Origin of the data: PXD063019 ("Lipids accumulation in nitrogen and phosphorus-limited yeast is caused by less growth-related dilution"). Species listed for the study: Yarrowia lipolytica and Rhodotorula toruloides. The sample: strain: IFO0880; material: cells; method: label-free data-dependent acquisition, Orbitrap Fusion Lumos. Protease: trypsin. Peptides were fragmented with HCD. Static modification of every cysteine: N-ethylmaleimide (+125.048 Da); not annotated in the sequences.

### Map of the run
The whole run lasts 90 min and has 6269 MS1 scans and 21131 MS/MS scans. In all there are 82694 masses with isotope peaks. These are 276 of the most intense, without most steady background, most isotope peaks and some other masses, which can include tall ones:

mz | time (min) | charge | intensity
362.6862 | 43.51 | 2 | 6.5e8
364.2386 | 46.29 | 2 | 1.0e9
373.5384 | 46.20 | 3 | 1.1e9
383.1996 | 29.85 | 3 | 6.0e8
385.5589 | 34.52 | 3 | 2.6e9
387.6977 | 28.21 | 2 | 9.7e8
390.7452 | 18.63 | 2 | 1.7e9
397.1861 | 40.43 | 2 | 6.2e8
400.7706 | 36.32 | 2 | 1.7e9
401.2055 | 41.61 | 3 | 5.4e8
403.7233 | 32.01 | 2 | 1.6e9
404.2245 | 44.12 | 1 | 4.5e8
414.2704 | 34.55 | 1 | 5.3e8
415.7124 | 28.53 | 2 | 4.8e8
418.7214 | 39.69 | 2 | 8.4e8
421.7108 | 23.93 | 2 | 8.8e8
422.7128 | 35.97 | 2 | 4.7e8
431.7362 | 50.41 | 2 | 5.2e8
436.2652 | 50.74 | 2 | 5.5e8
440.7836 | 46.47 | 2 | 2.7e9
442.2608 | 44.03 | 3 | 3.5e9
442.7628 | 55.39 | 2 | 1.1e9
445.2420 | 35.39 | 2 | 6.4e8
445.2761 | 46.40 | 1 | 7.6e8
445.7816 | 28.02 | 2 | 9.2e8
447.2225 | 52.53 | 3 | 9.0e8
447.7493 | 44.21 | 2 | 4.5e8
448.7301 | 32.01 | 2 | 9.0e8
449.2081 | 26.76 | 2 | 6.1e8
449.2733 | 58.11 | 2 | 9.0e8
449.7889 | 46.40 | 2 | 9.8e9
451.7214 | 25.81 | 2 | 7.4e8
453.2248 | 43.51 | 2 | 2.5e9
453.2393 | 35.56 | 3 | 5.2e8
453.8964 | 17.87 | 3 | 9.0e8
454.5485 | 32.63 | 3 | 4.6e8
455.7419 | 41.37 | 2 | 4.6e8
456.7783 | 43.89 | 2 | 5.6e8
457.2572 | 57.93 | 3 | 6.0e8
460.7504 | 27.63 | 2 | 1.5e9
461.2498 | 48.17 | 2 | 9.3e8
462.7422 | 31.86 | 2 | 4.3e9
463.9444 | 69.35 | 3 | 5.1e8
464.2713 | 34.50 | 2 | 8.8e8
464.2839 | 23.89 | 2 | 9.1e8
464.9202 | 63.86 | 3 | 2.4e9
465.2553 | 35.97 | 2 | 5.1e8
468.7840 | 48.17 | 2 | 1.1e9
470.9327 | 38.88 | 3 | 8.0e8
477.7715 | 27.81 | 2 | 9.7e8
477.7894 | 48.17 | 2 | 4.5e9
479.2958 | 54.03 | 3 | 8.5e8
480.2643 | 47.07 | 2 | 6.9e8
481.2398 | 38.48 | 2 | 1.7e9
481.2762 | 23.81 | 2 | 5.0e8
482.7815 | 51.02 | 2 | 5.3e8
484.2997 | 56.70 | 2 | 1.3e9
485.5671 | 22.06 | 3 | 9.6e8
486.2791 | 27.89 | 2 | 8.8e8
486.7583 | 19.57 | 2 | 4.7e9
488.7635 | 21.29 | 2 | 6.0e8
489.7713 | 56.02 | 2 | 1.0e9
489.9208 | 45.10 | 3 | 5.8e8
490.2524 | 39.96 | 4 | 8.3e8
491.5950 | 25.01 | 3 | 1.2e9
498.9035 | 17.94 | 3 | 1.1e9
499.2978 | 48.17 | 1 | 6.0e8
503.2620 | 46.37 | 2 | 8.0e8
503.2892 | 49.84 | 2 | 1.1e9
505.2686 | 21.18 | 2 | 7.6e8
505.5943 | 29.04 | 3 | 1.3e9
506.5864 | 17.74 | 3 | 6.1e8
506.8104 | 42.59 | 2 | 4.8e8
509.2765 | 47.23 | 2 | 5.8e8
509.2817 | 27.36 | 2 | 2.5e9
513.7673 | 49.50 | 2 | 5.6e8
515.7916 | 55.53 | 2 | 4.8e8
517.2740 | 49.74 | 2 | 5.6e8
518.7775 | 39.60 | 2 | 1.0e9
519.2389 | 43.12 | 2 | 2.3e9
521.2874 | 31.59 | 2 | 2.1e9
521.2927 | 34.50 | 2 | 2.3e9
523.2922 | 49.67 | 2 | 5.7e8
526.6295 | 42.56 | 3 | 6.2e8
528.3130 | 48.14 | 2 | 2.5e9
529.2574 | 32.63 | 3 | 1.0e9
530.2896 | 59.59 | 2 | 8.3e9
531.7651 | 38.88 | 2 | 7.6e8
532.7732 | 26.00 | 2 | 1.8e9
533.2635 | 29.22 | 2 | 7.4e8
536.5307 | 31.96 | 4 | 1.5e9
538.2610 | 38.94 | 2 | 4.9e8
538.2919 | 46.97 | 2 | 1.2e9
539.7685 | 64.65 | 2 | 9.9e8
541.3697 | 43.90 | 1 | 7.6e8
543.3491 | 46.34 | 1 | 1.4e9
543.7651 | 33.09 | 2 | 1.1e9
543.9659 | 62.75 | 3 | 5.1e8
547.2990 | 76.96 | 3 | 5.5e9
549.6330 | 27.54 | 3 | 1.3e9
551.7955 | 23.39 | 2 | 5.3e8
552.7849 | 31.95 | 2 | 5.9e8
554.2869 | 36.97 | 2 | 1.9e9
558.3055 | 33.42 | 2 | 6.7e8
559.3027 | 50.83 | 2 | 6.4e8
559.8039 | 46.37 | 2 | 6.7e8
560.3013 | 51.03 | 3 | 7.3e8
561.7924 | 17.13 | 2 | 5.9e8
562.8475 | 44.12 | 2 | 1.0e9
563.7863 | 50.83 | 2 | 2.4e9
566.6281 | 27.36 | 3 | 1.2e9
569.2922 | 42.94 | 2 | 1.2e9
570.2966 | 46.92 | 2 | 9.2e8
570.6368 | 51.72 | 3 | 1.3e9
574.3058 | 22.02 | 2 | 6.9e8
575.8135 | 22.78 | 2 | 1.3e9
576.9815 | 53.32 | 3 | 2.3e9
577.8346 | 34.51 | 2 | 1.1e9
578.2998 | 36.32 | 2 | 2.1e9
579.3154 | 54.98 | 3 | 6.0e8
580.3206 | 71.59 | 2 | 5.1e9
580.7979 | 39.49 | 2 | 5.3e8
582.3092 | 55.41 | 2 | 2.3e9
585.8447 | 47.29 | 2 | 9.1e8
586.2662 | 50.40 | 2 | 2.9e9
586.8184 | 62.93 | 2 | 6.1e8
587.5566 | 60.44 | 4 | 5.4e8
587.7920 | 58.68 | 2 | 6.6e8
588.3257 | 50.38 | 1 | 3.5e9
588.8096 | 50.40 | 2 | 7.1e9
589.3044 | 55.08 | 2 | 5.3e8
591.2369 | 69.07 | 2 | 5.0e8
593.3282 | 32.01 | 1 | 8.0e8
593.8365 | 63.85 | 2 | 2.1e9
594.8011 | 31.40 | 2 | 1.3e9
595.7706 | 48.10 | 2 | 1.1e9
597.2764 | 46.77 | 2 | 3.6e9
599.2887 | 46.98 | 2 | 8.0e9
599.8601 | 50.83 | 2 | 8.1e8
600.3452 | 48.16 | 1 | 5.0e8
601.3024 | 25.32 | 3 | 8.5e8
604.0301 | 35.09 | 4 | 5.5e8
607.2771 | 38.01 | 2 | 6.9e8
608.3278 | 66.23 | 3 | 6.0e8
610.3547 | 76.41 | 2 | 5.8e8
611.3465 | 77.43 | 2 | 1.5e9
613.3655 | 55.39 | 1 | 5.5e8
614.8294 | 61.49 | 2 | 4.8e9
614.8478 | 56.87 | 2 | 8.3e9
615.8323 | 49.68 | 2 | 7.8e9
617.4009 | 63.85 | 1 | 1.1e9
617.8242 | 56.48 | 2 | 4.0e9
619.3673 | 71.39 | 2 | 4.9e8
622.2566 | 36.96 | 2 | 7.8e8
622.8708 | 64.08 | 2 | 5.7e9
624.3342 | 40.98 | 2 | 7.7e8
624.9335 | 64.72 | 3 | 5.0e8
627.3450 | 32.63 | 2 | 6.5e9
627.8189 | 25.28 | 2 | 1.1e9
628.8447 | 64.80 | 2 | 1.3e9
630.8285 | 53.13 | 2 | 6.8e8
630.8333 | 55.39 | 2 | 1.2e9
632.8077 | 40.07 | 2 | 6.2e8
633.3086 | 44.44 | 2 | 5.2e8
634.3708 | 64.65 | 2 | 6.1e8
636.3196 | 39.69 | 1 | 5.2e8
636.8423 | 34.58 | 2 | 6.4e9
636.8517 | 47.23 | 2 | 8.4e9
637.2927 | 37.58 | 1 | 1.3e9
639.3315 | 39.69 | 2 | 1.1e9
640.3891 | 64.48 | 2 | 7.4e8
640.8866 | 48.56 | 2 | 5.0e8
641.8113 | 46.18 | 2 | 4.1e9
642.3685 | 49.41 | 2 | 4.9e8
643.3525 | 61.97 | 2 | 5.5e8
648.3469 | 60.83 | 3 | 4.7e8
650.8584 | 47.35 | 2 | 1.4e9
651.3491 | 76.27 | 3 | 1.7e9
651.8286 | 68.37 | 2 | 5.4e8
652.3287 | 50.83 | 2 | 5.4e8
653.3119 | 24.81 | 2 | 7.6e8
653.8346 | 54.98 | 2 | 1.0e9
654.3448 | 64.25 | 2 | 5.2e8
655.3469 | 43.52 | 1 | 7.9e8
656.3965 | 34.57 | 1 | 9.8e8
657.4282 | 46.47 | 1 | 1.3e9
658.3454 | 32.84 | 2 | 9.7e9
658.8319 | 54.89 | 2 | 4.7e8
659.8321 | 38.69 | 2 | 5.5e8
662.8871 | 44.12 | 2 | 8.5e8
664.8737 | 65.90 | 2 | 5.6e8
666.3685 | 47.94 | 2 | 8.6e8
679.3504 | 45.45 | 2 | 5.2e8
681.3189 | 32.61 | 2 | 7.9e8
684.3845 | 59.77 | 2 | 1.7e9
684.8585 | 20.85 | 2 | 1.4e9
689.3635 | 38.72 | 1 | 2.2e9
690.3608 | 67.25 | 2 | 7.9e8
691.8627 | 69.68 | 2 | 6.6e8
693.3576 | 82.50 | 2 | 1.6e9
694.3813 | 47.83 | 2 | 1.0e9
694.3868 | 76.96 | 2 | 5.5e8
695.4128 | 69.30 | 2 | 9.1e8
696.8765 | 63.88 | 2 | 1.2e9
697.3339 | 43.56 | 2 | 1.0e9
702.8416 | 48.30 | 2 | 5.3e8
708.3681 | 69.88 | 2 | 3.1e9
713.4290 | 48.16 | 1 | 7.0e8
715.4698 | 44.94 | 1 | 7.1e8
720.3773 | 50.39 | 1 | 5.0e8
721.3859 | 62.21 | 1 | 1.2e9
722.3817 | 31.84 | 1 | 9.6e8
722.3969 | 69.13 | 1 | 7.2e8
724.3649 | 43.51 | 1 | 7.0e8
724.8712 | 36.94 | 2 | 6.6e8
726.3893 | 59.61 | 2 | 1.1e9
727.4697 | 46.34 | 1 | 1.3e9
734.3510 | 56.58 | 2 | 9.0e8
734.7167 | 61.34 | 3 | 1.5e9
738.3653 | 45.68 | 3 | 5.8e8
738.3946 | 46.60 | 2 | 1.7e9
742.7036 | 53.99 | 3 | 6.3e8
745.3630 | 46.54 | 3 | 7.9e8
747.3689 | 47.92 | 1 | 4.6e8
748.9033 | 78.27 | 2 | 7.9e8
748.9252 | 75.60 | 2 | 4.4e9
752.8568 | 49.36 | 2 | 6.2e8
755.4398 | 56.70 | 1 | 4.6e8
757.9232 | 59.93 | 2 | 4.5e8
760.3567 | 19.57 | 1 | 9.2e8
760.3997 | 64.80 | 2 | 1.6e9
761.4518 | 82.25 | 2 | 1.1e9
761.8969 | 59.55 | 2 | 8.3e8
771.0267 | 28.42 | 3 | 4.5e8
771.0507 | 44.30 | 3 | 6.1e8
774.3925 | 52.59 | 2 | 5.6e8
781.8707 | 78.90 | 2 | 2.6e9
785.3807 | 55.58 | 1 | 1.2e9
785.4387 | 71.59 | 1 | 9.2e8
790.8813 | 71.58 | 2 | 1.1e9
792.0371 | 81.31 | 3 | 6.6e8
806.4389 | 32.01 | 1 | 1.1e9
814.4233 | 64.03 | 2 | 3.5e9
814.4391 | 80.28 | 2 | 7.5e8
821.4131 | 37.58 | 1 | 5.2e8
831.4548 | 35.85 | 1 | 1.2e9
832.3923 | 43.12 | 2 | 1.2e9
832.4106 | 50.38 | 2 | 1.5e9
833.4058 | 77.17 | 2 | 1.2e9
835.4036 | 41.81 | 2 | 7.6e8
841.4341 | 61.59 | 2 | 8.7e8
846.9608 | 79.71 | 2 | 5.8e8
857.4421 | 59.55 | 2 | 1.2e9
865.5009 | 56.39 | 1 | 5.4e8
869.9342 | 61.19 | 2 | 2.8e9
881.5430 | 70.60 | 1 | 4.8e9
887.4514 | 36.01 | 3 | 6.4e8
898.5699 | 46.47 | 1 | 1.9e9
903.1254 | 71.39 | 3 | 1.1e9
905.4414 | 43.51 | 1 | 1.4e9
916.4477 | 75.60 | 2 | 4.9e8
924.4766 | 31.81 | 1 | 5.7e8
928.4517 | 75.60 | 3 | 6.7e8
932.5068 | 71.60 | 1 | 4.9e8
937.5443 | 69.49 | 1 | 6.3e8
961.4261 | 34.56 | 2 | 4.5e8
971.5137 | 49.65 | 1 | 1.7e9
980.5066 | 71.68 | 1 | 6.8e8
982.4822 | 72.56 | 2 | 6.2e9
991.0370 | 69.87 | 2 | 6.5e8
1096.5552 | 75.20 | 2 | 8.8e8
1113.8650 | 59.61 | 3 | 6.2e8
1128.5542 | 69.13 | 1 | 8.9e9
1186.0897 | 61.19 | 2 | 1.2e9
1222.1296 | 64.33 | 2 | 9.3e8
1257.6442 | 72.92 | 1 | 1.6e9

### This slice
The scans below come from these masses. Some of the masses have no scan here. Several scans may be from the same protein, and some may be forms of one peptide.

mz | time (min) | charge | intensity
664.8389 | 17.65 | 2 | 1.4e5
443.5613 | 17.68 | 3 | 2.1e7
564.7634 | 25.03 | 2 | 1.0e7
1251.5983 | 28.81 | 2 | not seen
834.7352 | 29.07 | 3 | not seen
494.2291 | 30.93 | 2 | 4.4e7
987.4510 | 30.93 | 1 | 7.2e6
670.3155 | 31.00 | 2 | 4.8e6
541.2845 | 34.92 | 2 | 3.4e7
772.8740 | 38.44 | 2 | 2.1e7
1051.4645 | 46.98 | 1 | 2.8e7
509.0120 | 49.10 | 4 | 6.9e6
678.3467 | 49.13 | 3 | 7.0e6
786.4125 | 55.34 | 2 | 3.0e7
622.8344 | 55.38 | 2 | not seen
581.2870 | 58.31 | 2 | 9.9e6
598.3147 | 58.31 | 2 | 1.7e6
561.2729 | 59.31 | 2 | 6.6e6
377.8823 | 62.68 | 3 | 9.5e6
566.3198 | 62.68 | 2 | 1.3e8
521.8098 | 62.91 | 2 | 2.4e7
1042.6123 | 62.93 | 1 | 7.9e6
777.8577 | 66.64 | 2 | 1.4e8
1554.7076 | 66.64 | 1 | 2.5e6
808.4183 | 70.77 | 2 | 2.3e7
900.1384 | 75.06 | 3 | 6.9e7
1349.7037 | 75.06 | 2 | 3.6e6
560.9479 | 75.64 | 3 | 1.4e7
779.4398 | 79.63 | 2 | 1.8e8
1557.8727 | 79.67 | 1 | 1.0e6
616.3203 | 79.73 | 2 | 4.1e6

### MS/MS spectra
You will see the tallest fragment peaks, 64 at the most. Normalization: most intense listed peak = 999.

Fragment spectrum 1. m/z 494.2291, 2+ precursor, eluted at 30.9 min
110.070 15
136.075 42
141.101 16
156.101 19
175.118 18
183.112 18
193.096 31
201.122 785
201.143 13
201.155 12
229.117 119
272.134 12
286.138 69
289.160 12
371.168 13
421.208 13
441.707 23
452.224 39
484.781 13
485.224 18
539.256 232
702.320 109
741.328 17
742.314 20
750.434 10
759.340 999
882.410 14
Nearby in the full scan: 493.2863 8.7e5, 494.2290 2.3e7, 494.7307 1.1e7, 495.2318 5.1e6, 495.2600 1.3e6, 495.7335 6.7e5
Interpretation: DIGYSYNR
How sure: 99%
Other contenders: none close
Source protein: orotate phosphoribosyltransferase (FGENESH: predicted gene_13.243, A0A0K3CPC3)
Fragment annotation: 759.34 y6 | 201.12 a2 | 539.26 y4 | 229.12 b2 | 702.32 y5 | 286.14 b3 | 136.08 Y immonium | 452.22 y3 | 742.31 y6-NH3 | 485.22 parent-H2O²⁺ | 175.12 y1 | 741.33 y6-H2O | 371.17 y6-H2O²⁺ | 421.21 int(IGYS) | 272.13 y2-NH3 | 289.16 y2

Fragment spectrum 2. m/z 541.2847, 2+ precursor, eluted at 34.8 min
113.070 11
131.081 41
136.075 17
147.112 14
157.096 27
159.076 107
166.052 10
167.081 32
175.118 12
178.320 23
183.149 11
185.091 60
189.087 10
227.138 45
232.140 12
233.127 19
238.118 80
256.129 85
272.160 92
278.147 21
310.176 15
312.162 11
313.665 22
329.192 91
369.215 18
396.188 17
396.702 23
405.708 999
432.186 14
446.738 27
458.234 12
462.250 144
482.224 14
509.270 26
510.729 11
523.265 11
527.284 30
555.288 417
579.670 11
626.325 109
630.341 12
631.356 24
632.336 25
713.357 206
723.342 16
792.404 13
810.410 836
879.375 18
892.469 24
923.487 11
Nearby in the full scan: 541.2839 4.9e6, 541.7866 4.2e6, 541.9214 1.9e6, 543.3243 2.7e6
Interpretation: SALPSAPEPGR
How sure: 99%
Other contenders: none close
Source protein: BY PROTMAP: gi|342321151|gb|EGU13086.1| Kelch repeat protein [Rhodotorula glutinis ATCC 204091] (FGENESH: predicted gene_12.264, A0A0K3CMN8)
Fragment annotation: 405.71 y8²⁺ | 810.41 y8 | 555.29 y5 | 713.36 y7 | 462.25 y9²⁺ | 626.33 y6 | 159.08 b2 | 272.16 b3 | 329.19 y3 | 256.13 int(PSA) | 238.12 int(PSA-H2O) | 185.09 int(PS) | 131.08 a2 | 167.08 int(PS-H2O) | 527.28 b6 | 157.10 int(PS-CO) | 509.27 b6-H2O | 396.70 y8-H2O²⁺ | 313.67 y6²⁺ | 278.15 y5²⁺ | 369.22 b4 | 482.22 int(PSAPE) | 792.40 y8-H2O | 232.14 y2 | 458.23 y4 | 175.12 y1 | 923.49 y9

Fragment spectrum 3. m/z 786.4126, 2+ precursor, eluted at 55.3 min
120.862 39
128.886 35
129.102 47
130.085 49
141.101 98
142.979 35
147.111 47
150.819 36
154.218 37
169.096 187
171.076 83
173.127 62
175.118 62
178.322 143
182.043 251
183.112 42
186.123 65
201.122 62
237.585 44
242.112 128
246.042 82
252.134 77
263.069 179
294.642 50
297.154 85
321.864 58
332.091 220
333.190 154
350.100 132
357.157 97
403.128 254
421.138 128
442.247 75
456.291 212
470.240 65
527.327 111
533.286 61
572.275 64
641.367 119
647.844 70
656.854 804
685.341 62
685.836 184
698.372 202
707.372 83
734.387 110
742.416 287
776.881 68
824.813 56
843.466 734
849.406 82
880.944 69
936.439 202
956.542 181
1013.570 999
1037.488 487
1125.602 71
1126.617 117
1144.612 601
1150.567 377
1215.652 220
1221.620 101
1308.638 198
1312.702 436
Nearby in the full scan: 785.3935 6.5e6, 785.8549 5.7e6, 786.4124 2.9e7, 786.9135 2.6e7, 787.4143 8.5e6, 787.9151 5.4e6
Interpretation: GTTPAMGLTTNAPLAR
How sure: 99%
Other contenders: none close
Source protein: BY PROTMAP: gi|342320207|gb|EGU12149.1| putative Microtubule-associated protein [Rhodotorula glutinis ATCC 204091] (FGENESH: predicted gene_11.157, A0A0K3CMW8)
Fragment annotation: 1013.57 y10 | 656.85 y13²⁺ | 843.47 y8 | 1144.61 y11 | 1312.70 y13 | 742.42 y7 | 1215.65 y12 | 456.29 y4 | 698.37 y14-H2O²⁺ | 169.10 int(PA) | 956.54 y9 | 242.11 b3-H2O | 641.37 y6 | 527.33 y5 | 141.10 int(PA-CO) | 357.16 int(PAMG) | 707.37 y14²⁺ | 647.84 y13-H2O²⁺ | 470.24 int(PAMGL) | 175.12 y1

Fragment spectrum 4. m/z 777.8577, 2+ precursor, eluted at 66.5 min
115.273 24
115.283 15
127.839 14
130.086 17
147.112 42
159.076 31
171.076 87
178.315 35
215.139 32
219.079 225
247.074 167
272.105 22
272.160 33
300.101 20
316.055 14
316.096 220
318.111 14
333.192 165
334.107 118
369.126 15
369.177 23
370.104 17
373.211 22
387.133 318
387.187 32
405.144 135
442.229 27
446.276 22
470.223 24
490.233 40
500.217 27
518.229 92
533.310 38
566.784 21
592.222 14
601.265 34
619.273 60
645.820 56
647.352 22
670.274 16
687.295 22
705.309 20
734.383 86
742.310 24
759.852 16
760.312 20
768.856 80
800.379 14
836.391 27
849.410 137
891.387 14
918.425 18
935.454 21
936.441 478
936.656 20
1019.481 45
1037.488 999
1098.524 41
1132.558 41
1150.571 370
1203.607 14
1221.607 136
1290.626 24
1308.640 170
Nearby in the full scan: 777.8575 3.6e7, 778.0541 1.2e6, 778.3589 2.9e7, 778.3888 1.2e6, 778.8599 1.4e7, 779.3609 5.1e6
Interpretation: DMSALTSDSNSIWK
How sure: 99%
Other contenders: none close
Source protein: BY PROTMAP: gi|342321151|gb|EGU13086.1| Kelch repeat protein [Rhodotorula glutinis ATCC 204091] (FGENESH: predicted gene_12.264, A0A0K3CMN8)
Fragment annotation: 1037.49 y9 | 936.44 y8 | 1150.57 y10 | 387.13 b4-H2O | 219.08 a2 | 316.10 b3-H2O | 1308.64 y12 | 247.07 b2 | 333.19 y2 | 849.41 y7 | 1221.61 y11 | 405.14 b4 | 334.11 b3 | 518.23 b5 | 734.38 y6 | 768.86 parent-H2O²⁺ | 619.27 b6 | 645.82 y12-H2O²⁺ | 1019.48 y9-H2O | 147.11 y1 | 1132.56 y10-H2O | 490.23 a5 | 533.31 y4 | 601.27 b6-H2O | 272.16 int(SAL) | 215.14 int(LT) | 159.08 int(SA) | 500.22 b5-H2O | 1290.63 y12-H2O | 647.35 y5 | 446.28 y3 | 566.78 y10-H2O²⁺ | 918.43 y8-H2O | 130.09 y1-NH3 | 1203.61 y11-H2O

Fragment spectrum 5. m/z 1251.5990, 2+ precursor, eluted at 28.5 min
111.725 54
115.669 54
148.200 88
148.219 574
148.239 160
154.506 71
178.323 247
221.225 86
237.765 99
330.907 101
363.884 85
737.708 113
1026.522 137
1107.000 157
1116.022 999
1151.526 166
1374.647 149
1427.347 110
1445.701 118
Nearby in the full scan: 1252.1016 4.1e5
Interpretation: VTAPPSSSSTAAASSSSPAPANSSSAPK
How sure: 60%
Other contenders: none close
Source protein: BY PROTMAP: gi|472588542|gb|EMS26014.1| peroxisomal biogenesis factor 19 [Rhodosporidium toruloides NP11] gi|647396331|emb|CDR38412.1| RHTO0S03e09252g1_1 [Rhodosporidium toruloides] (FGENESH: predicted gene_1.492, A0A0K3CBW2), if the peptide is right
Fragment annotation: 1116.02 y25²⁺ | 1151.53 y26²⁺ | 1107.00 y25-H2O²⁺ | 1374.65 y15 | 1026.52 y11 | 1445.70 y16

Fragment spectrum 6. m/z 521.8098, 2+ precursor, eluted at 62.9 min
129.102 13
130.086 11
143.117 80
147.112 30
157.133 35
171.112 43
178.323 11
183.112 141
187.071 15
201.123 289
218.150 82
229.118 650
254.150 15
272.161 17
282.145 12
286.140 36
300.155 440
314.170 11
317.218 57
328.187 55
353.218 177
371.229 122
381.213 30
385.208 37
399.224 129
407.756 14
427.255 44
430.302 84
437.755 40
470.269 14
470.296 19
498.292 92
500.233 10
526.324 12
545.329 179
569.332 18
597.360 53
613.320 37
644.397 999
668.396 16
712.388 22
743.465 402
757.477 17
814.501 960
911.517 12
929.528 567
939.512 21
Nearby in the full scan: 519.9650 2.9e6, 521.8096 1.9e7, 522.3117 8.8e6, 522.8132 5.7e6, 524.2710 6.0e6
Interpretation: LDAVVDLVAK
How sure: 99%
Other contenders: none close
Source protein: BY PROTMAP: gi|472588542|gb|EMS26014.1| peroxisomal biogenesis factor 19 [Rhodosporidium toruloides NP11] gi|647396331|emb|CDR38412.1| RHTO0S03e09252g1_1 [Rhodosporidium toruloides] (FGENESH: predicted gene_1.492, A0A0K3CBW2)
Fragment annotation: 644.40 y6 | 814.50 y8 | 229.12 b2 | 929.53 y9 | 300.16 b3 | 743.47 y7 | 201.12 a2 | 545.33 y5 | 399.22 b4 | 371.23 a4 | 498.29 b5 | 430.30 y4 | 218.15 y2 | 143.12 int(AV-CO) | 317.22 y3 | 328.19 int(VDL) | 427.26 int(VVDL) | 171.11 int(AV) | 385.21 int(DAVV) | 613.32 b6 | 286.14 int(DAV) | 147.11 y1 | 381.21 b4-H2O | 470.30 a5 | 272.16 a3 | 187.07 int(DA) | 407.76 y8²⁺ | 129.10 y1-H2O | 911.52 y9-H2O | 282.15 b3-H2O | 130.09 y1-NH3 | 314.17 int(VVD)

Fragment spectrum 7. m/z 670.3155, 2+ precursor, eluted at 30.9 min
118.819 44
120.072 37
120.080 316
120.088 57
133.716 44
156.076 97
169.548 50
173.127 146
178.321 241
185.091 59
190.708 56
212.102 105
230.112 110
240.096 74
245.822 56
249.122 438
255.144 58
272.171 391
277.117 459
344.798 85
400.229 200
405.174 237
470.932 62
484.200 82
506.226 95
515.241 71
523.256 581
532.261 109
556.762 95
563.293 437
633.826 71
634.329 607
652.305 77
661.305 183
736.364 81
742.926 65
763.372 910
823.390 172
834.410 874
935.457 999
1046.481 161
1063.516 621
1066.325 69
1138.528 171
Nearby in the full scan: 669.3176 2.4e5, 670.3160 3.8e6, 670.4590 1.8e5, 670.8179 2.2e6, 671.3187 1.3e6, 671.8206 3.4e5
Interpretation: FEQTAEAYQPR
How sure: 99%
Other contenders: none close
Source protein: Zinc finger CHCC-type domain-containing protein (AAT19DRAFT_12543, A0A2T0AGK6)
Fragment annotation: 935.46 y8 | 763.37 y6 | 834.41 y7 | 1063.52 y9 | 634.33 y5 | 523.26 y9-H2O²⁺ | 277.12 b2 | 249.12 a2 | 563.29 y4 | 272.17 y2 | 120.08 F immonium | 405.17 b3 | 400.23 y3 | 661.31 parent-H2O²⁺ | 1046.48 y9-NH3 | 230.11 int(QT) | 532.26 y9²⁺ | 212.10 int(QT-H2O) | 506.23 b4 | 255.14 y2-NH3

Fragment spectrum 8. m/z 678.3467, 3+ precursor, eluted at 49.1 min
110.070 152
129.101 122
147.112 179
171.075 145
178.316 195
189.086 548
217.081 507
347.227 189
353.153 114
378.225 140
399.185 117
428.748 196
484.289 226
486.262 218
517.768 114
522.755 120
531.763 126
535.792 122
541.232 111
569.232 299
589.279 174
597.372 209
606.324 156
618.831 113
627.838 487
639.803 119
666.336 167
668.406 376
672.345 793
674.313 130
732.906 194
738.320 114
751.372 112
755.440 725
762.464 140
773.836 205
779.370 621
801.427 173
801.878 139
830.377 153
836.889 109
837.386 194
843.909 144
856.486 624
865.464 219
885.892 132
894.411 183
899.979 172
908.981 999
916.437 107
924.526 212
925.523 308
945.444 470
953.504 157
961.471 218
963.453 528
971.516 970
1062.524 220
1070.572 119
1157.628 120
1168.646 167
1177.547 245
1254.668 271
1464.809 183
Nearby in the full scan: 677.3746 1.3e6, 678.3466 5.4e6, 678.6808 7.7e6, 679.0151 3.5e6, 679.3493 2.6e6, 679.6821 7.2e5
Interpretation: SESGAHPLPSVDTSAIHSLK
How sure: 99%
Other contenders: none close
Source protein: Diphthine--ammonia ligase (FGENESH: predicted gene_13.238, A0A0K3CPB8)
Fragment annotation: 908.98 y18²⁺ | 971.52 y9 | 672.35 parent-H2O³⁺ | 755.44 y7 | 856.49 y8 | 779.37 b8 | 189.09 a2 | 963.45 b10 | 217.08 b2 | 627.84 y12²⁺ | 945.44 b10-H2O | 668.41 y6 | 569.23 b6 | 1254.67 y12 | 1177.55 b12 | 484.29 y4 | 1062.52 b11 | 865.46 y17²⁺ | 486.26 y9²⁺ | 597.37 y5 | 428.75 y8²⁺ | 732.91 y14²⁺ | 347.23 y3 | 1464.81 y14 | 147.11 y1 | 589.28 b12²⁺ | 801.43 y15²⁺ | 899.98 y18-H2O²⁺ | 953.50 y9-H2O | 606.32 y18³⁺ | 110.07 H immonium | 843.91 b17²⁺ | 378.23 y7²⁺ | 674.31 b14-H2O²⁺ | 531.76 b11²⁺ | 535.79 y10²⁺ | 129.10 y1-H2O | 1157.63 y11 | 522.76 b11-H2O²⁺ | 639.80 b13²⁺ | 1070.57 y10 | 399.19 int(PSVD) | 618.83 y12-H2O²⁺ | 751.37 a8

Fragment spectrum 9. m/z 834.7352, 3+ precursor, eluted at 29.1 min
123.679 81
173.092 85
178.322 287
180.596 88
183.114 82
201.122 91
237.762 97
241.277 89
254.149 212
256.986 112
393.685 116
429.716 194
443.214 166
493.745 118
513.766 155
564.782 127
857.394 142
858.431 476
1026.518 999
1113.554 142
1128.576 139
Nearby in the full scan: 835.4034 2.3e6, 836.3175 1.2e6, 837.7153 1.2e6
Interpretation: VTAPPSSSSTAAASSSSPAPANSSSAPK
How sure: 60%
Other contenders: none close
Source protein: BY PROTMAP: gi|472588542|gb|EMS26014.1| peroxisomal biogenesis factor 19 [Rhodosporidium toruloides NP11] gi|647396331|emb|CDR38412.1| RHTO0S03e09252g1_1 [Rhodosporidium toruloides] (FGENESH: predicted gene_1.492, A0A0K3CBW2), if the peptide is right
Fragment annotation: 1026.52 y11 | 858.43 y9 | 254.15 b3-H2O | 429.72 y9²⁺ | 513.77 y11²⁺ | 1113.55 y12 | 1128.58 b13 | 201.12 b2 | 173.09 int(TA) | 183.11 b2-H2O

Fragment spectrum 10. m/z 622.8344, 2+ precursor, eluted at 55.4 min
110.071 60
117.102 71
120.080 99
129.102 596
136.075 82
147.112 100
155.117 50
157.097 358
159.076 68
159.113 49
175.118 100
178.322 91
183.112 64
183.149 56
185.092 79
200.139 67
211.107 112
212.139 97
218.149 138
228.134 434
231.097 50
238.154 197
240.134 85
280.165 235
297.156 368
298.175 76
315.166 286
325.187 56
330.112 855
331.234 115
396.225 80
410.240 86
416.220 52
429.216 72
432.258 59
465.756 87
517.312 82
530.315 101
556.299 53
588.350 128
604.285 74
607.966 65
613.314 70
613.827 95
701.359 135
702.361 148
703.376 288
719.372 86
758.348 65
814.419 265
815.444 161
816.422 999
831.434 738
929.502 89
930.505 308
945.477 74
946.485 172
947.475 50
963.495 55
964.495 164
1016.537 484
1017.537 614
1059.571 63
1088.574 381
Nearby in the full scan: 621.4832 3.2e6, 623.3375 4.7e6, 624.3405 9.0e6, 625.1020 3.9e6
Interpretation: GVASVQDAWLAK
How sure: 99%
Other contenders: none close
Source protein: BY PROTMAP: gi|342320838|gb|EGU12776.1| Proteophosphoglycan ppg4 [Rhodotorula glutinis ATCC 204091] (FGENESH: predicted gene_5.57, A0A0K3CHH0)
Fragment annotation: 831.43 y7 | 1017.54 y9 | 129.10 a2 | 228.13 b3 | 1088.57 y10 | 297.16 b4-H2O | 157.10 b2 | 930.51 y8 | 703.38 y6 | 315.17 b4 | 814.42 y7-NH3 | 218.15 y2 | 588.35 y5 | 331.23 y3 | 147.11 y1 | 613.83 parent-H2O²⁺ | 465.76 y8²⁺ | 517.31 y4 | 396.23 b5-H2O | 159.08 int(AS) | 200.14 a3 | 416.22 y7²⁺

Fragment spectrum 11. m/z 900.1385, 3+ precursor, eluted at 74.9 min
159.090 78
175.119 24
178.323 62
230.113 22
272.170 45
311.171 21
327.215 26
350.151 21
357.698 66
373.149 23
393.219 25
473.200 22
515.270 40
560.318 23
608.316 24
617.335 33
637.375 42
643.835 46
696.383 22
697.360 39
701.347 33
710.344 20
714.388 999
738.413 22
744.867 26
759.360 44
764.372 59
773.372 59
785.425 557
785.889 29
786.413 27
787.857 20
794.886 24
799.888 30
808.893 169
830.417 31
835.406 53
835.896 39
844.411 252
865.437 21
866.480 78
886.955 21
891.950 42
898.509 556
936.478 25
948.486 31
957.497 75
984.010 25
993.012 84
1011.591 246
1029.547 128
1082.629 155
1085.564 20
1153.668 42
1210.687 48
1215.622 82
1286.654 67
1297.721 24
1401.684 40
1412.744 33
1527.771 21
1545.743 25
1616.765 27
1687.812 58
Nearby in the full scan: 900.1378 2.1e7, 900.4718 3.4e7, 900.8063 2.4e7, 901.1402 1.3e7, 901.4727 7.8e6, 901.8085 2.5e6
Interpretation: GLRPNVTQYWADSGAAILAPGGSIQR
How sure: 99%
Other contenders: none close
Source protein: Nascent polypeptide-associated complex subunit alpha-like UBA domain-containing protein (AAT19DRAFT_15601, A0A2T0A7P1)
Fragment annotation: 714.39 y7 | 785.43 y8 | 898.51 y9 | 844.41 b16²⁺ | 1011.59 y10 | 808.89 b15²⁺ | 1082.63 y11 | 1029.55 b9 | 993.01 b19²⁺ | 1215.62 b10 | 159.09 W immonium | 866.48 b8 | 957.50 b18²⁺ | 1286.65 b11 | 357.70 y7²⁺ | 773.37 b14²⁺ | 764.37 b14-H2O²⁺ | 1687.81 b16 | 835.41 b16-H2O²⁺ | 1210.69 y13 | 643.84 b11²⁺ | 891.95 b17-H2O²⁺ | 637.38 b6 | 1153.67 y12 | 1401.68 b12 | 697.36 y7-NH3 | 835.90 b16-NH3²⁺ | 617.34 y6 | 1412.74 y15 | 701.35 b12²⁺ | 948.49 b18-H2O²⁺ | 799.89 b15-H2O²⁺ | 1616.77 b15 | 744.87 b13²⁺ | 327.22 b3 | 1545.74 b14 | 984.01 b19-H2O²⁺ | 393.22 y8²⁺ | 608.32 b10²⁺ | 1297.72 y14 | 175.12 y1 | 560.32 y5 | 373.15 int(WAD) | 696.38 y7-H2O | 230.11 int(TQ) | 350.15 int(YW) | 311.17 int(PNV)

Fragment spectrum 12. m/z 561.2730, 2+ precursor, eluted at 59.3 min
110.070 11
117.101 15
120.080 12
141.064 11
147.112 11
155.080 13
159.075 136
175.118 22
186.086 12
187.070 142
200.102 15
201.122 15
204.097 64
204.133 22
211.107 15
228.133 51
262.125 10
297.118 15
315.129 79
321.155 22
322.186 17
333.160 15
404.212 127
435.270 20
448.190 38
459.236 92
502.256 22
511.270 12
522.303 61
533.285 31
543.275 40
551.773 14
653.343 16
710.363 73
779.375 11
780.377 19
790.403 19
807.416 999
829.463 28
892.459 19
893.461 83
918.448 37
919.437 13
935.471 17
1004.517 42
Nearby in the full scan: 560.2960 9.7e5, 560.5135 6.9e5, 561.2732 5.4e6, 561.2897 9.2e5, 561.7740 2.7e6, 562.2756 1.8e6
Interpretation: DAQPGMSLFR
How sure: 99%
Other contenders: none close
Source protein: RHTO0S08e01904g1_1 (RHTO0S_08e01904g, A0A061B6I4)
Fragment annotation: 807.42 y7 | 187.07 b2 | 159.08 a2 | 404.21 y7²⁺ | 459.24 y8-H2O²⁺ | 315.13 b3 | 710.36 y6 | 522.30 y4 | 918.45 y8-NH3 | 175.12 y1 | 435.27 y3 | 935.47 y8 | 322.19 y2 | 653.34 y5 | 297.12 b3-H2O | 201.12 int(SL) | 200.10 int(AQ) | 155.08 int(PG) | 120.08 F immonium

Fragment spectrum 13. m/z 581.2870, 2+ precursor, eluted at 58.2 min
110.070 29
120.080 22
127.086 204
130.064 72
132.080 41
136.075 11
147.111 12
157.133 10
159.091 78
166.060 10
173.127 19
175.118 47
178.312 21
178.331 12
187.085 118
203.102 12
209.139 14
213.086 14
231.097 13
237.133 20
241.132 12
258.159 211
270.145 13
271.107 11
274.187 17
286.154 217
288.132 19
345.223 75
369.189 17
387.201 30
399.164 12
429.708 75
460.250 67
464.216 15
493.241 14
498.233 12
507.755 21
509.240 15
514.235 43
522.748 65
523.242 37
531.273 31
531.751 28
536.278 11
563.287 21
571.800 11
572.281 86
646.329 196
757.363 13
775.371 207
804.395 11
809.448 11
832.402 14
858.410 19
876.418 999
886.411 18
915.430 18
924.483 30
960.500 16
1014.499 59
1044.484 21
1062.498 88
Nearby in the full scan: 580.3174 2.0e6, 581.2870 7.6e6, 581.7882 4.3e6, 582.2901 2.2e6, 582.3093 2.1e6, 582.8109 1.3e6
Interpretation: VWTEWDAVR
How sure: 99%
Other contenders: none close
Source protein: Acyl-CoA N-acyltransferase (FGENESH: predicted gene_7.71, A0A0K3CH26)
Fragment annotation: 876.42 y7 | 286.15 b2 | 258.16 a2 | 775.37 y6 | 646.33 y5 | 1062.50 y8 | 572.28 parent-H2O²⁺ | 159.09 W immonium | 429.71 y7-H2O²⁺ | 345.22 y3 | 460.25 y4 | 522.75 y8-H2O²⁺ | 175.12 y1 | 523.24 y8-NH3²⁺ | 387.20 b3 | 531.75 y8²⁺ | 1044.48 y8-H2O | 858.41 y7-H2O | 288.13 int(WT) | 274.19 y2 | 369.19 b3-H2O | 213.09 int(TE-H2O) | 231.10 int(TE) | 757.36 y6-H2O | 203.10 int(TE-CO) | 498.23 b4-H2O

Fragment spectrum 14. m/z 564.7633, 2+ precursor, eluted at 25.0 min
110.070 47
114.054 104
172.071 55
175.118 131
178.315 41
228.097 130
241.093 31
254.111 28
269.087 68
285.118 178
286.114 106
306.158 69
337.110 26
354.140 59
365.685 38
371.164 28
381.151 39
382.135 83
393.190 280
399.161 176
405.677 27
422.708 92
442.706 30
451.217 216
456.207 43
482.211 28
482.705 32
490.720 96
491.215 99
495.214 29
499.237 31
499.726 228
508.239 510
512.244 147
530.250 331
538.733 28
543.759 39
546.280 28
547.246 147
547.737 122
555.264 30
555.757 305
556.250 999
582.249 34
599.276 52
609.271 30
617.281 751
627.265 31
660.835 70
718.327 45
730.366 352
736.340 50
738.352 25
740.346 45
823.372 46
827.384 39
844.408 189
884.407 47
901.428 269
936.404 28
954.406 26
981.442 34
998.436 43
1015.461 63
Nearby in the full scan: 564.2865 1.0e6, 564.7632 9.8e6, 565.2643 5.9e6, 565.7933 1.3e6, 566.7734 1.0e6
Interpretation: [Acetyl]-ANGNLSHSMR
How sure: 99%
Other contenders: none close
Source protein: DUF7923 domain-containing protein (FGENESH: predicted gene_2.144, A0A0K3C5Z2)
Fragment annotation: 556.25 parent-NH3²⁺ | 617.28 y5 | 508.24 y9²⁺ | 730.37 y6 | 530.25 y4 | 555.76 parent-H2O²⁺ | 393.19 y3 | 901.43 y8 | 499.73 y9-NH3²⁺ | 451.22 y8²⁺ | 844.41 y7 | 285.12 b3 | 399.16 b4 | 512.24 b5 | 175.12 y1 | 228.10 b2 | 286.11 int(NGN) | 114.05 b1 | 422.71 y7²⁺ | 382.14 b4-NH3 | 306.16 y2 | 1015.46 y9 | 172.07 int(NG) | 599.28 b6 | 736.34 b7 | 884.41 y8-NH3 | 110.07 H immonium | 823.37 b8 | 718.33 b7-H2O | 998.44 y9-NH3 | 827.38 y7-NH3 | 381.15 b4-H2O | 365.69 y6²⁺ | 582.25 b6-NH3 | 499.24 y9-H2O²⁺ | 442.71 y8-NH3²⁺ | 495.21 b5-NH3 | 371.16 a4 | 936.40 b9-H2O | 954.41 b9

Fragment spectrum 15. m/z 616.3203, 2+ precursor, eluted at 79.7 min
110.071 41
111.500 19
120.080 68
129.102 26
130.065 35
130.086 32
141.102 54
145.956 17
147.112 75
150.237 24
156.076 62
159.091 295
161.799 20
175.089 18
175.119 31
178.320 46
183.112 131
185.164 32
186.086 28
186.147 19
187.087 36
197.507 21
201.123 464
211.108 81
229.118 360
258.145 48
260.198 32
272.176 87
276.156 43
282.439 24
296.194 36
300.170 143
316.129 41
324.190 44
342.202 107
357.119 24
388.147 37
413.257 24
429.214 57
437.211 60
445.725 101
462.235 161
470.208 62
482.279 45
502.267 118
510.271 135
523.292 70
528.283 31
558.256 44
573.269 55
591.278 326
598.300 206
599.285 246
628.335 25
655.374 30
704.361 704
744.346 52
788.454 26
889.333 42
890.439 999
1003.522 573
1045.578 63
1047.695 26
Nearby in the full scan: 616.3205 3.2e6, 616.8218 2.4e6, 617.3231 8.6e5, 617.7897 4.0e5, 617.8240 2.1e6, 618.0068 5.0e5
Interpretation: EVIWLEWEK
How sure: 99%
Other contenders: none close
Source protein: BY PROTMAP: gi|472587181|gb|EMS24680.1| Major Facilitator Superfamily protein [Rhodosporidium toruloides NP11] gi|647394631|emb|CDR35864.1| RHTO0S01e08900g1_1 [Rhodosporidium toruloides] (FGENESH: predicted gene_2.484, A0A0K3C701)
Fragment annotation: 890.44 y6 | 704.36 y5 | 1003.52 y7 | 201.12 a2 | 229.12 b2 | 591.28 y4 | 159.09 W immonium | 462.24 y3 | 300.17 int(IW) | 510.27 b4-H2O | 502.27 y7²⁺ | 342.20 b3 | 445.73 y6²⁺ | 272.18 int(IW-CO) | 211.11 b2-H2O | 147.11 y1 | 437.21 y6-NH3²⁺ | 429.21 int(WLE) | 573.27 y4-H2O | 258.15 y2-H2O | 324.19 b3-H2O | 558.26 int(LEWE) | 276.16 y2 | 316.13 int(EW) | 130.09 y1-NH3 | 528.28 b4 | 129.10 y1-H2O | 413.26 int(IWL)

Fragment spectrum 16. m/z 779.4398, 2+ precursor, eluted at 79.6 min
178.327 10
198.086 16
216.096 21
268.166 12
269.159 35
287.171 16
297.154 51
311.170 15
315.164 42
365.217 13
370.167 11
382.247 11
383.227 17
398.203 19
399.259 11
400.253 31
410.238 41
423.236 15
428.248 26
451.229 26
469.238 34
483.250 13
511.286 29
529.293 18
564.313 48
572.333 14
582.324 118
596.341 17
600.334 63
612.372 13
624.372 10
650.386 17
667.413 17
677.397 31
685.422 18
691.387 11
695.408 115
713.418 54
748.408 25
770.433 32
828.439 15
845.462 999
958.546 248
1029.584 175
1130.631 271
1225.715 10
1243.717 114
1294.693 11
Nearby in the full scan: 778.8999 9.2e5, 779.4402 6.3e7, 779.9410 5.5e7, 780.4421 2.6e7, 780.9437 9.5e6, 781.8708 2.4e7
Interpretation: GGTVLTALPGGQFLAR
How sure: 99%
Other contenders: none close
Source protein: BY PROTMAP: gi|342321151|gb|EGU13086.1| Kelch repeat protein [Rhodotorula glutinis ATCC 204091] (FGENESH: predicted gene_12.264, A0A0K3CMN8)
Fragment annotation: 845.46 y8 | 1130.63 y11 | 958.55 y9 | 1029.58 y10 | 582.32 b7-H2O | 695.41 b8-H2O | 1243.72 y12 | 600.33 b7 | 713.42 b8 | 297.15 b4-H2O | 315.16 b4 | 410.24 b5-H2O | 770.43 parent-H2O²⁺ | 400.25 a5 | 511.29 b6-H2O | 428.25 b5 | 748.41 y7 | 216.10 b3 | 529.29 b6 | 685.42 a8 | 383.23 int(TALP) | 198.09 b3-H2O | 287.17 a4 | 423.24 y8²⁺ | 828.44 y8-NH3 | 268.17 int(LPG) | 691.39 y6 | 399.26 int(LTAL) | 1225.72 y12-H2O

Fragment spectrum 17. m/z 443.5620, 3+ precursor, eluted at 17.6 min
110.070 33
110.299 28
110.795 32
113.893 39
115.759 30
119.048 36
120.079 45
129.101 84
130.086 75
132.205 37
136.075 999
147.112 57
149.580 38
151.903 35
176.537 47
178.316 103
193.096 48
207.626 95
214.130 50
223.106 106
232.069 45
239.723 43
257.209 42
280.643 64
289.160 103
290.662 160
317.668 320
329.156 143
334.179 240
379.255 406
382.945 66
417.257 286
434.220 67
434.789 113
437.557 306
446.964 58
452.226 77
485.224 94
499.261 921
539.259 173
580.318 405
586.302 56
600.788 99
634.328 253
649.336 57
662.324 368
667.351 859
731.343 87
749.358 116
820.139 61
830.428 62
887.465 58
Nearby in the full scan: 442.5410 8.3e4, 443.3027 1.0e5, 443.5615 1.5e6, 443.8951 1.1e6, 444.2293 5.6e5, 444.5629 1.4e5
Interpretation: GRDIGYSYNRK
How sure: 95%
Other contenders: none close
Source protein: orotate phosphoribosyltransferase (FGENESH: predicted gene_13.243, A0A0K3CPC3)
Fragment annotation: 136.08 Y immonium | 499.26 b5 | 667.35 y5 | 580.32 y4 | 662.32 b6 | 437.56 parent-H2O³⁺ | 417.26 y3 | 634.33 a6 | 334.18 y5²⁺ | 290.66 y4²⁺ | 329.16 b3 | 749.36 b7 | 731.34 b7-H2O | 129.10 y1-H2O | 130.09 y1-NH3 | 147.11 y1 | 649.34 y5-H2O | 214.13 b2

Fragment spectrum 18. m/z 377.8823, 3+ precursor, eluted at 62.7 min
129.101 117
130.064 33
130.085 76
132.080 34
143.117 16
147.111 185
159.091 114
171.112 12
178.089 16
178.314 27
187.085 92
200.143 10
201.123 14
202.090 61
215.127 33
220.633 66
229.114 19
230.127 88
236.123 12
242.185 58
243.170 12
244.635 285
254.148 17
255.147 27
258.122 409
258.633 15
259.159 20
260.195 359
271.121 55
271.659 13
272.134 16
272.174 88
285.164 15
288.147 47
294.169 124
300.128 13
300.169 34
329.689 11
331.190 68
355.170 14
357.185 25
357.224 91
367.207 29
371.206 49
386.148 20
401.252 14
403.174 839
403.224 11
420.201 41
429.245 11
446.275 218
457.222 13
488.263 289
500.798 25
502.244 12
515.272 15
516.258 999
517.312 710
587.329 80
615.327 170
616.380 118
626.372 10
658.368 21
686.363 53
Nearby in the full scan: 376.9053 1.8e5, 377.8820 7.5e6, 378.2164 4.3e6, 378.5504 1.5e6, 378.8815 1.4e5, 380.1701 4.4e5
Interpretation: MRDIVAWLK
How sure: 99%
Other contenders: none close
Source protein: orotate phosphoribosyltransferase (FGENESH: predicted gene_13.243, A0A0K3CPC3)
Fragment annotation: 516.26 b4 | 403.17 b3 | 517.31 y4 | 258.12 int(AW) | 260.20 y2 | 488.26 a4 | 446.28 y3 | 147.11 y1 | 615.33 b5 | 616.38 y5 | 129.10 y1-H2O | 159.09 W immonium | 272.17 int(WL-CO) | 230.13 int(AW-CO) | 587.33 a5 | 130.09 y1-NH3 | 202.09 b3²⁺ | 242.19 y2-H2O | 271.12 b2-NH3 | 686.36 b6 | 371.21 int(AWL) | 288.15 b2 | 300.17 int(WL) | 215.13 y3-NH3²⁺ | 500.80 y8²⁺ | 658.37 a6 | 386.15 b3-NH3 | 259.16 y4²⁺ | 272.13 int(RD) | 143.12 int(VA-CO) | 258.63 b4²⁺ | 171.11 int(VA) | 243.17 y2-NH3 | 429.25 y3-NH3

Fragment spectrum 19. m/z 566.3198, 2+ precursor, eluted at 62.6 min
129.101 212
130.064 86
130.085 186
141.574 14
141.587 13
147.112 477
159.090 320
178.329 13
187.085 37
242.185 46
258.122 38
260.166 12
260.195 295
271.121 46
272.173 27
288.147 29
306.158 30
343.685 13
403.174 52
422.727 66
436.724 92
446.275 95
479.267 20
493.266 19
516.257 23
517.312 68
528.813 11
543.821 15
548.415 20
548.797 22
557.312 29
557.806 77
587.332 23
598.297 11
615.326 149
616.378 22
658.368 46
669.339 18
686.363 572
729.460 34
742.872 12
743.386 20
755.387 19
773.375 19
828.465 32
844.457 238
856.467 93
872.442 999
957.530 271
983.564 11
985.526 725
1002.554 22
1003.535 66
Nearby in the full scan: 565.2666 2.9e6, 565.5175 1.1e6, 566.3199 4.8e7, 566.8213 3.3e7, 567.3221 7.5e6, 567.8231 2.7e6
The same neutral mass as scan 18, at another charge and at about the same time. Recurring here: that scan's b4, b5, b6, y1, y2, y3, y4 and y5.
Interpretation: MRDIVAWLK
How sure: 99%
Other contenders: none close
Source protein: orotate phosphoribosyltransferase (FGENESH: predicted gene_13.243, A0A0K3CPC3)
Fragment annotation: 872.44 b7 | 985.53 b8 | 686.36 b6 | 147.11 y1 | 159.09 W immonium | 260.20 y2 | 957.53 a8 | 129.10 y1-H2O | 130.09 y1-NH3 | 615.33 b5 | 446.28 y3 | 436.72 b7²⁺ | 557.81 parent-NH3²⁺ | 517.31 y4 | 403.17 b3 | 242.19 y2-H2O | 658.37 a6 | 271.12 b2-NH3 | 258.12 int(AW) | 729.46 y6 | 288.15 b2 | 557.31 parent-H2O²⁺ | 516.26 b4 | 587.33 a5 | 616.38 y5 | 493.27 b8²⁺ | 669.34 b6-NH3 | 343.69 b6²⁺ | 598.30 b5-NH3 | 983.56 y8-NH3

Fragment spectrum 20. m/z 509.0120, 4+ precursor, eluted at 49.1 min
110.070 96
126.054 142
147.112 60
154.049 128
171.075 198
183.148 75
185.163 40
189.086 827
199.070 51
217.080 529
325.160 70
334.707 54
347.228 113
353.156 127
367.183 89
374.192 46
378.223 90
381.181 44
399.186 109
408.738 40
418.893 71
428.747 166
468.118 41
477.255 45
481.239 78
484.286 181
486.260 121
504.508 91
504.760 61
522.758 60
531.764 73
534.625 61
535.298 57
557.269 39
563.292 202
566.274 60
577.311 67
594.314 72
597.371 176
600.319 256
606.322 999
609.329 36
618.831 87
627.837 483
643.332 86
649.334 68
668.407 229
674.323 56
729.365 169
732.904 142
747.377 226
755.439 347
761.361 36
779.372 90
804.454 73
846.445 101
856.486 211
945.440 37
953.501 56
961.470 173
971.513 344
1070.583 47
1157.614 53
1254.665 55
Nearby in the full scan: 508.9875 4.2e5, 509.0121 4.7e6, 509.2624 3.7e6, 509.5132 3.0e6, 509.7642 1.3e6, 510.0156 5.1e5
Same neutral mass as scan 8, in a different charge state and at about the same time. The peaks in common include scan 8's y9, y9²⁺, y10, y11, y12, y12²⁺, y14²⁺ and y18³⁺.
Interpretation: SESGAHPLPSVDTSAIHSLK
How sure: 99%
Other contenders: none close
Source protein: Diphthine--ammonia ligase (FGENESH: predicted gene_13.238, A0A0K3CPB8)
Fragment annotation: 606.32 y18³⁺ | 189.09 a2 | 217.08 b2 | 627.84 y12²⁺ | 755.44 y7 | 971.51 y9 | 668.41 y6 | 856.49 y8 | 484.29 y4 | 597.37 y5 | 428.75 y8²⁺ | 732.90 y14²⁺ | 353.16 int(SGAH) | 486.26 y9²⁺ | 347.23 y3 | 399.19 int(PSVD) | 110.07 H immonium | 504.51 parent-H2O⁴⁺ | 779.37 b8 | 378.22 y7²⁺ | 618.83 y12-H2O²⁺ | 531.76 b11²⁺ | 418.89 y12³⁺ | 649.33 y19³⁺ | 577.31 y17³⁺ | 504.76 parent-NH3⁴⁺ | 534.63 y15³⁺ | 522.76 b11-H2O²⁺ | 147.11 y1 | 953.50 y9-H2O | 1254.67 y12 | 334.71 y6²⁺ | 1157.61 y11 | 199.07 b2-H2O | 1070.58 y10 | 477.26 y9-H2O²⁺ | 381.18 b8-H2O²⁺ | 945.44 b10-H2O | 761.36 b8-H2O

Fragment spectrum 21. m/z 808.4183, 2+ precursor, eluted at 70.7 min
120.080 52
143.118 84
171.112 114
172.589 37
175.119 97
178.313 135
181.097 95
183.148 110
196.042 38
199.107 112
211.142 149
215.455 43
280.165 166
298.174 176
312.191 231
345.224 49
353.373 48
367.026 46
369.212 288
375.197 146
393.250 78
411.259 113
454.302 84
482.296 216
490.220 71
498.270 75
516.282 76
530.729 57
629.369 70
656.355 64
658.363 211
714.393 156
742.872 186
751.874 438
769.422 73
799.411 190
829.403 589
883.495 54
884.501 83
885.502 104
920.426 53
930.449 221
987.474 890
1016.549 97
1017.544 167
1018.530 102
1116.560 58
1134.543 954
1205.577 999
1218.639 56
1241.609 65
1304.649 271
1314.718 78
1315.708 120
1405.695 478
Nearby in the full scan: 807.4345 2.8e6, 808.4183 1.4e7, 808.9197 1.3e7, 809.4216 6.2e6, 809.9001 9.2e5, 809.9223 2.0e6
Interpretation: IPTVAFGTPLEDAER
How sure: 99%
Other contenders: none close
Source protein: tRNA nucleotidyltransferase (AAT19DRAFT_8546, A0A2T0AHJ2)
Fragment annotation: 1205.58 y11 | 1134.54 y10 | 987.47 y9 | 829.40 y7 | 1405.70 y13 | 751.87 y14²⁺ | 369.21 int(PTVA) | 1304.65 y12 | 312.19 b3 | 930.45 y8 | 482.30 b5 | 799.41 parent-H2O²⁺ | 742.87 y14-H2O²⁺ | 298.17 int(PTV) | 280.17 int(PTV-H2O) | 211.14 b2 | 375.20 y3 | 171.11 int(VA) | 411.26 b4 | 199.11 int(PT) | 183.15 a2 | 175.12 y1 | 181.10 int(PT-H2O) | 143.12 int(VA-CO) | 454.30 a5 | 393.25 b4-H2O | 516.28 int(PTVAF) | 769.42 b8-H2O | 490.22 y4 | 629.37 b6 | 120.08 F immonium

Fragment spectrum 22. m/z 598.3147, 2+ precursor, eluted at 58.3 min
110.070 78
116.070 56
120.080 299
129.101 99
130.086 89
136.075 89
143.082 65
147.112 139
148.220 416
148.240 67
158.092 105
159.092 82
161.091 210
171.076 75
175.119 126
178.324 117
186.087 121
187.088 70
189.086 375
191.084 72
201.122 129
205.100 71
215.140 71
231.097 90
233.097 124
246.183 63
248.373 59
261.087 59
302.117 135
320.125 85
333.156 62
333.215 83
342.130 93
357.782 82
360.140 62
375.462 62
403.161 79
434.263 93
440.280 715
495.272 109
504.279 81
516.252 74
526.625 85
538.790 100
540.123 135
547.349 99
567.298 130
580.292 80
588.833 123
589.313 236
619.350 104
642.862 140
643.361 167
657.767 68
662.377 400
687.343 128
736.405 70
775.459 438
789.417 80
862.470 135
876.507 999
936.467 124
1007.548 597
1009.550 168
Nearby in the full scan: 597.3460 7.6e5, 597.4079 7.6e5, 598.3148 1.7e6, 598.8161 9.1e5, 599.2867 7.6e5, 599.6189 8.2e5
Interpretation: TSMTIDLTSVK
How sure: 99%
Other contenders: none close
Source protein: alpha,alpha-trehalase (RHTO0S_23e02124g, A0A061BMF9)
Fragment annotation: 876.51 y8 | 1007.55 y9 | 775.46 y7 | 662.38 y6 | 189.09 b2 | 589.31 parent-H2O²⁺ | 161.09 a2 | 147.11 y1 | 302.12 b3-H2O | 233.10 int(MT) | 495.27 y9-H2O²⁺ | 538.79 y10-H2O²⁺ | 547.35 y5 | 129.10 y1-H2O | 434.26 y4 | 130.09 y1-NH3 | 320.13 b3 | 333.22 y3 | 504.28 y9²⁺ | 403.16 b4-H2O | 171.08 b2-H2O | 516.25 b5-H2O | 205.10 int(MT-CO) | 215.14 int(TI) | 246.18 y2

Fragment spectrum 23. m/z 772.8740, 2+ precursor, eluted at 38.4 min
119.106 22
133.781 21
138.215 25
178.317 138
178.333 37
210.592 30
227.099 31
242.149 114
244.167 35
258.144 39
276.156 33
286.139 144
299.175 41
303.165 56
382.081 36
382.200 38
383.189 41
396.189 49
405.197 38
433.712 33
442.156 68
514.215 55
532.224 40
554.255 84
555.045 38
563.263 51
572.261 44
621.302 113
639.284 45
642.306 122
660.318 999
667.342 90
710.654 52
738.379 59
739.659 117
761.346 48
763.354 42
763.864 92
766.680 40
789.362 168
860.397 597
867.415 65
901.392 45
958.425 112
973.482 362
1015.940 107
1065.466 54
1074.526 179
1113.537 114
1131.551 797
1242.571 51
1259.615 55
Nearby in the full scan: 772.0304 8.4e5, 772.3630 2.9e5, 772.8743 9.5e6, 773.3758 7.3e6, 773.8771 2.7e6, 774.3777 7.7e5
Interpretation: GDLQGTIAEPGTEEK
How sure: 99%
Other contenders: none close
Source protein: BY PROTMAP: gi|342320207|gb|EGU12149.1| putative Microtubule-associated protein [Rhodotorula glutinis ATCC 204091] (FGENESH: predicted gene_11.157, A0A0K3CMW8)
Fragment annotation: 660.32 y6 | 1131.55 y11 | 860.40 y8 | 973.48 y9 | 1074.53 y10 | 789.36 y7 | 286.14 b3 | 642.31 y6-H2O | 242.15 int(LQ) | 1113.54 y11-H2O | 621.30 y12-H2O²⁺ | 763.86 parent-H2O²⁺ | 667.34 b7-H2O | 554.26 b6-H2O | 867.42 b9-H2O | 738.38 b8-H2O | 1259.62 y12 | 514.22 int(PGTEE) | 1242.57 y12-NH3 | 563.26 y5 | 396.19 b4-H2O | 572.26 b6 | 258.14 a3 | 405.20 y3 | 276.16 y2

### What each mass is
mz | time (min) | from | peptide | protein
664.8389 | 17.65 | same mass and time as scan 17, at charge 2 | GRDIGYSYNRK | orotate phosphoribosyltransferase (A0A0K3CPC3)
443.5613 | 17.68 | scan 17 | GRDIGYSYNRK | orotate phosphoribosyltransferase (A0A0K3CPC3)
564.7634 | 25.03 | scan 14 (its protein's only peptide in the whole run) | [Acetyl]-ANGNLSHSMR | DUF7923 domain-containing protein (A0A0K3C5Z2) (rests on one peptide)
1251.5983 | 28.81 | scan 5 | VTAPPSSSSTAAASSSSPAPANSSSAPK (uncertain) | BY PROTMAP: gi|472588542|gb|EMS26014.1| peroxisomal biogenesis factor 19 [Rhodosporidium toruloides NP11] gi|647396331|emb|CDR38412.1| RHTO0S03e09252g1_1 [Rhodosporidium toruloides] (A0A0K3CBW2), if the peptide is right
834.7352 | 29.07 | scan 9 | VTAPPSSSSTAAASSSSPAPANSSSAPK (uncertain) | BY PROTMAP: gi|472588542|gb|EMS26014.1| peroxisomal biogenesis factor 19 [Rhodosporidium toruloides NP11] gi|647396331|emb|CDR38412.1| RHTO0S03e09252g1_1 [Rhodosporidium toruloides] (A0A0K3CBW2), if the peptide is right
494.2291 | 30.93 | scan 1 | DIGYSYNR | orotate phosphoribosyltransferase (A0A0K3CPC3)
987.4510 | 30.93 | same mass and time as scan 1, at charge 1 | DIGYSYNR | orotate phosphoribosyltransferase (A0A0K3CPC3)
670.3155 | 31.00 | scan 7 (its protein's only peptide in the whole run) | FEQTAEAYQPR | Zinc finger CHCC-type domain-containing protein (A0A2T0AGK6) (rests on one peptide)
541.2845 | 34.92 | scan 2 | SALPSAPEPGR | BY PROTMAP: gi|342321151|gb|EGU13086.1| Kelch repeat protein [Rhodotorula glutinis ATCC 204091] (A0A0K3CMN8)
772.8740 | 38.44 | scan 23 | GDLQGTIAEPGTEEK | BY PROTMAP: gi|342320207|gb|EGU12149.1| putative Microtubule-associated protein [Rhodotorula glutinis ATCC 204091] (A0A0K3CMW8)
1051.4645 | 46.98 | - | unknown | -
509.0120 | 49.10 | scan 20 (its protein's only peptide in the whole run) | SESGAHPLPSVDTSAIHSLK | Diphthine--ammonia ligase (A0A0K3CPB8) (rests on one peptide)
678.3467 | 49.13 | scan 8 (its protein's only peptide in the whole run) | SESGAHPLPSVDTSAIHSLK | Diphthine--ammonia ligase (A0A0K3CPB8) (rests on one peptide)
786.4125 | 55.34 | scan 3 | GTTPAMGLTTNAPLAR | BY PROTMAP: gi|342320207|gb|EGU12149.1| putative Microtubule-associated protein [Rhodotorula glutinis ATCC 204091] (A0A0K3CMW8)
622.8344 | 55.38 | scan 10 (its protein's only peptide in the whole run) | GVASVQDAWLAK | BY PROTMAP: gi|342320838|gb|EGU12776.1| Proteophosphoglycan ppg4 [Rhodotorula glutinis ATCC 204091] (A0A0K3CHH0) (rests on one peptide)
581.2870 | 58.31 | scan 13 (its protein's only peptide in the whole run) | VWTEWDAVR | Acyl-CoA N-acyltransferase (A0A0K3CH26) (rests on one peptide)
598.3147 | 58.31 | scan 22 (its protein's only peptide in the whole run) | TSMTIDLTSVK | alpha,alpha-trehalase (A0A061BMF9) (rests on one peptide)
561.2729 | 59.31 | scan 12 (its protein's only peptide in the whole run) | DAQPGMSLFR | RHTO0S08e01904g1_1 (A0A061B6I4) (rests on one peptide)
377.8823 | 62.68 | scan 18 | MRDIVAWLK | orotate phosphoribosyltransferase (A0A0K3CPC3)
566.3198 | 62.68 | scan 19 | MRDIVAWLK | orotate phosphoribosyltransferase (A0A0K3CPC3)
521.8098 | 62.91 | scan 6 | LDAVVDLVAK | BY PROTMAP: gi|472588542|gb|EMS26014.1| peroxisomal biogenesis factor 19 [Rhodosporidium toruloides NP11] gi|647396331|emb|CDR38412.1| RHTO0S03e09252g1_1 [Rhodosporidium toruloides] (A0A0K3CBW2)
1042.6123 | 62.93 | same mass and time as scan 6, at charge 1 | LDAVVDLVAK | BY PROTMAP: gi|472588542|gb|EMS26014.1| peroxisomal biogenesis factor 19 [Rhodosporidium toruloides NP11] gi|647396331|emb|CDR38412.1| RHTO0S03e09252g1_1 [Rhodosporidium toruloides] (A0A0K3CBW2)
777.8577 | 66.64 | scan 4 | DMSALTSDSNSIWK | BY PROTMAP: gi|342321151|gb|EGU13086.1| Kelch repeat protein [Rhodotorula glutinis ATCC 204091] (A0A0K3CMN8)
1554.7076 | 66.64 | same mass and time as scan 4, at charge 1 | DMSALTSDSNSIWK | BY PROTMAP: gi|342321151|gb|EGU13086.1| Kelch repeat protein [Rhodotorula glutinis ATCC 204091] (A0A0K3CMN8)
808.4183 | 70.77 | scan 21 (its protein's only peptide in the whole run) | IPTVAFGTPLEDAER | tRNA nucleotidyltransferase (A0A2T0AHJ2) (rests on one peptide)
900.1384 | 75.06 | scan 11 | GLRPNVTQYWADSGAAILAPGGSIQR | Nascent polypeptide-associated complex subunit alpha-like UBA domain-containing protein (A0A2T0A7P1)
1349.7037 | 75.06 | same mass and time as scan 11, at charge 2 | GLRPNVTQYWADSGAAILAPGGSIQR | Nascent polypeptide-associated complex subunit alpha-like UBA domain-containing protein (A0A2T0A7P1)
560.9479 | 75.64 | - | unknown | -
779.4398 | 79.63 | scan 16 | GGTVLTALPGGQFLAR | BY PROTMAP: gi|342321151|gb|EGU13086.1| Kelch repeat protein [Rhodotorula glutinis ATCC 204091] (A0A0K3CMN8)
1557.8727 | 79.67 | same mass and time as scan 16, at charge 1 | GGTVLTALPGGQFLAR | BY PROTMAP: gi|342321151|gb|EGU13086.1| Kelch repeat protein [Rhodotorula glutinis ATCC 204091] (A0A0K3CMN8)
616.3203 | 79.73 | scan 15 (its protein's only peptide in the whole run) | EVIWLEWEK | BY PROTMAP: gi|472587181|gb|EMS24680.1| Major Facilitator Superfamily protein [Rhodosporidium toruloides NP11] gi|647394631|emb|CDR35864.1| RHTO0S01e08900g1_1 [Rhodosporidium toruloides] (A0A0K3C701) (rests on one peptide)

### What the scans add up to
- Scans 1, 17, 18 and 19: 3 peptides of orotate phosphoribosyltransferase (FGENESH: predicted gene_13.243, A0A0K3CPC3). These scans cover residues 103-113 and 198-206 of its 285 residues.
- Scans 2, 4 and 16: 3 peptides of BY PROTMAP: gi|342321151|gb|EGU13086.1| Kelch repeat protein [Rhodotorula glutinis ATCC 204091] (FGENESH: predicted gene_12.264, A0A0K3CMN8). These scans cover residues 109-122 and 208-234 of its 392 residues.
- Scans 3 and 23: 2 peptides of BY PROTMAP: gi|342320207|gb|EGU12149.1| putative Microtubule-associated protein [Rhodotorula glutinis ATCC 204091] (FGENESH: predicted gene_11.157, A0A0K3CMW8). These scans cover residues 327-342 and 570-584 of its 1114 residues.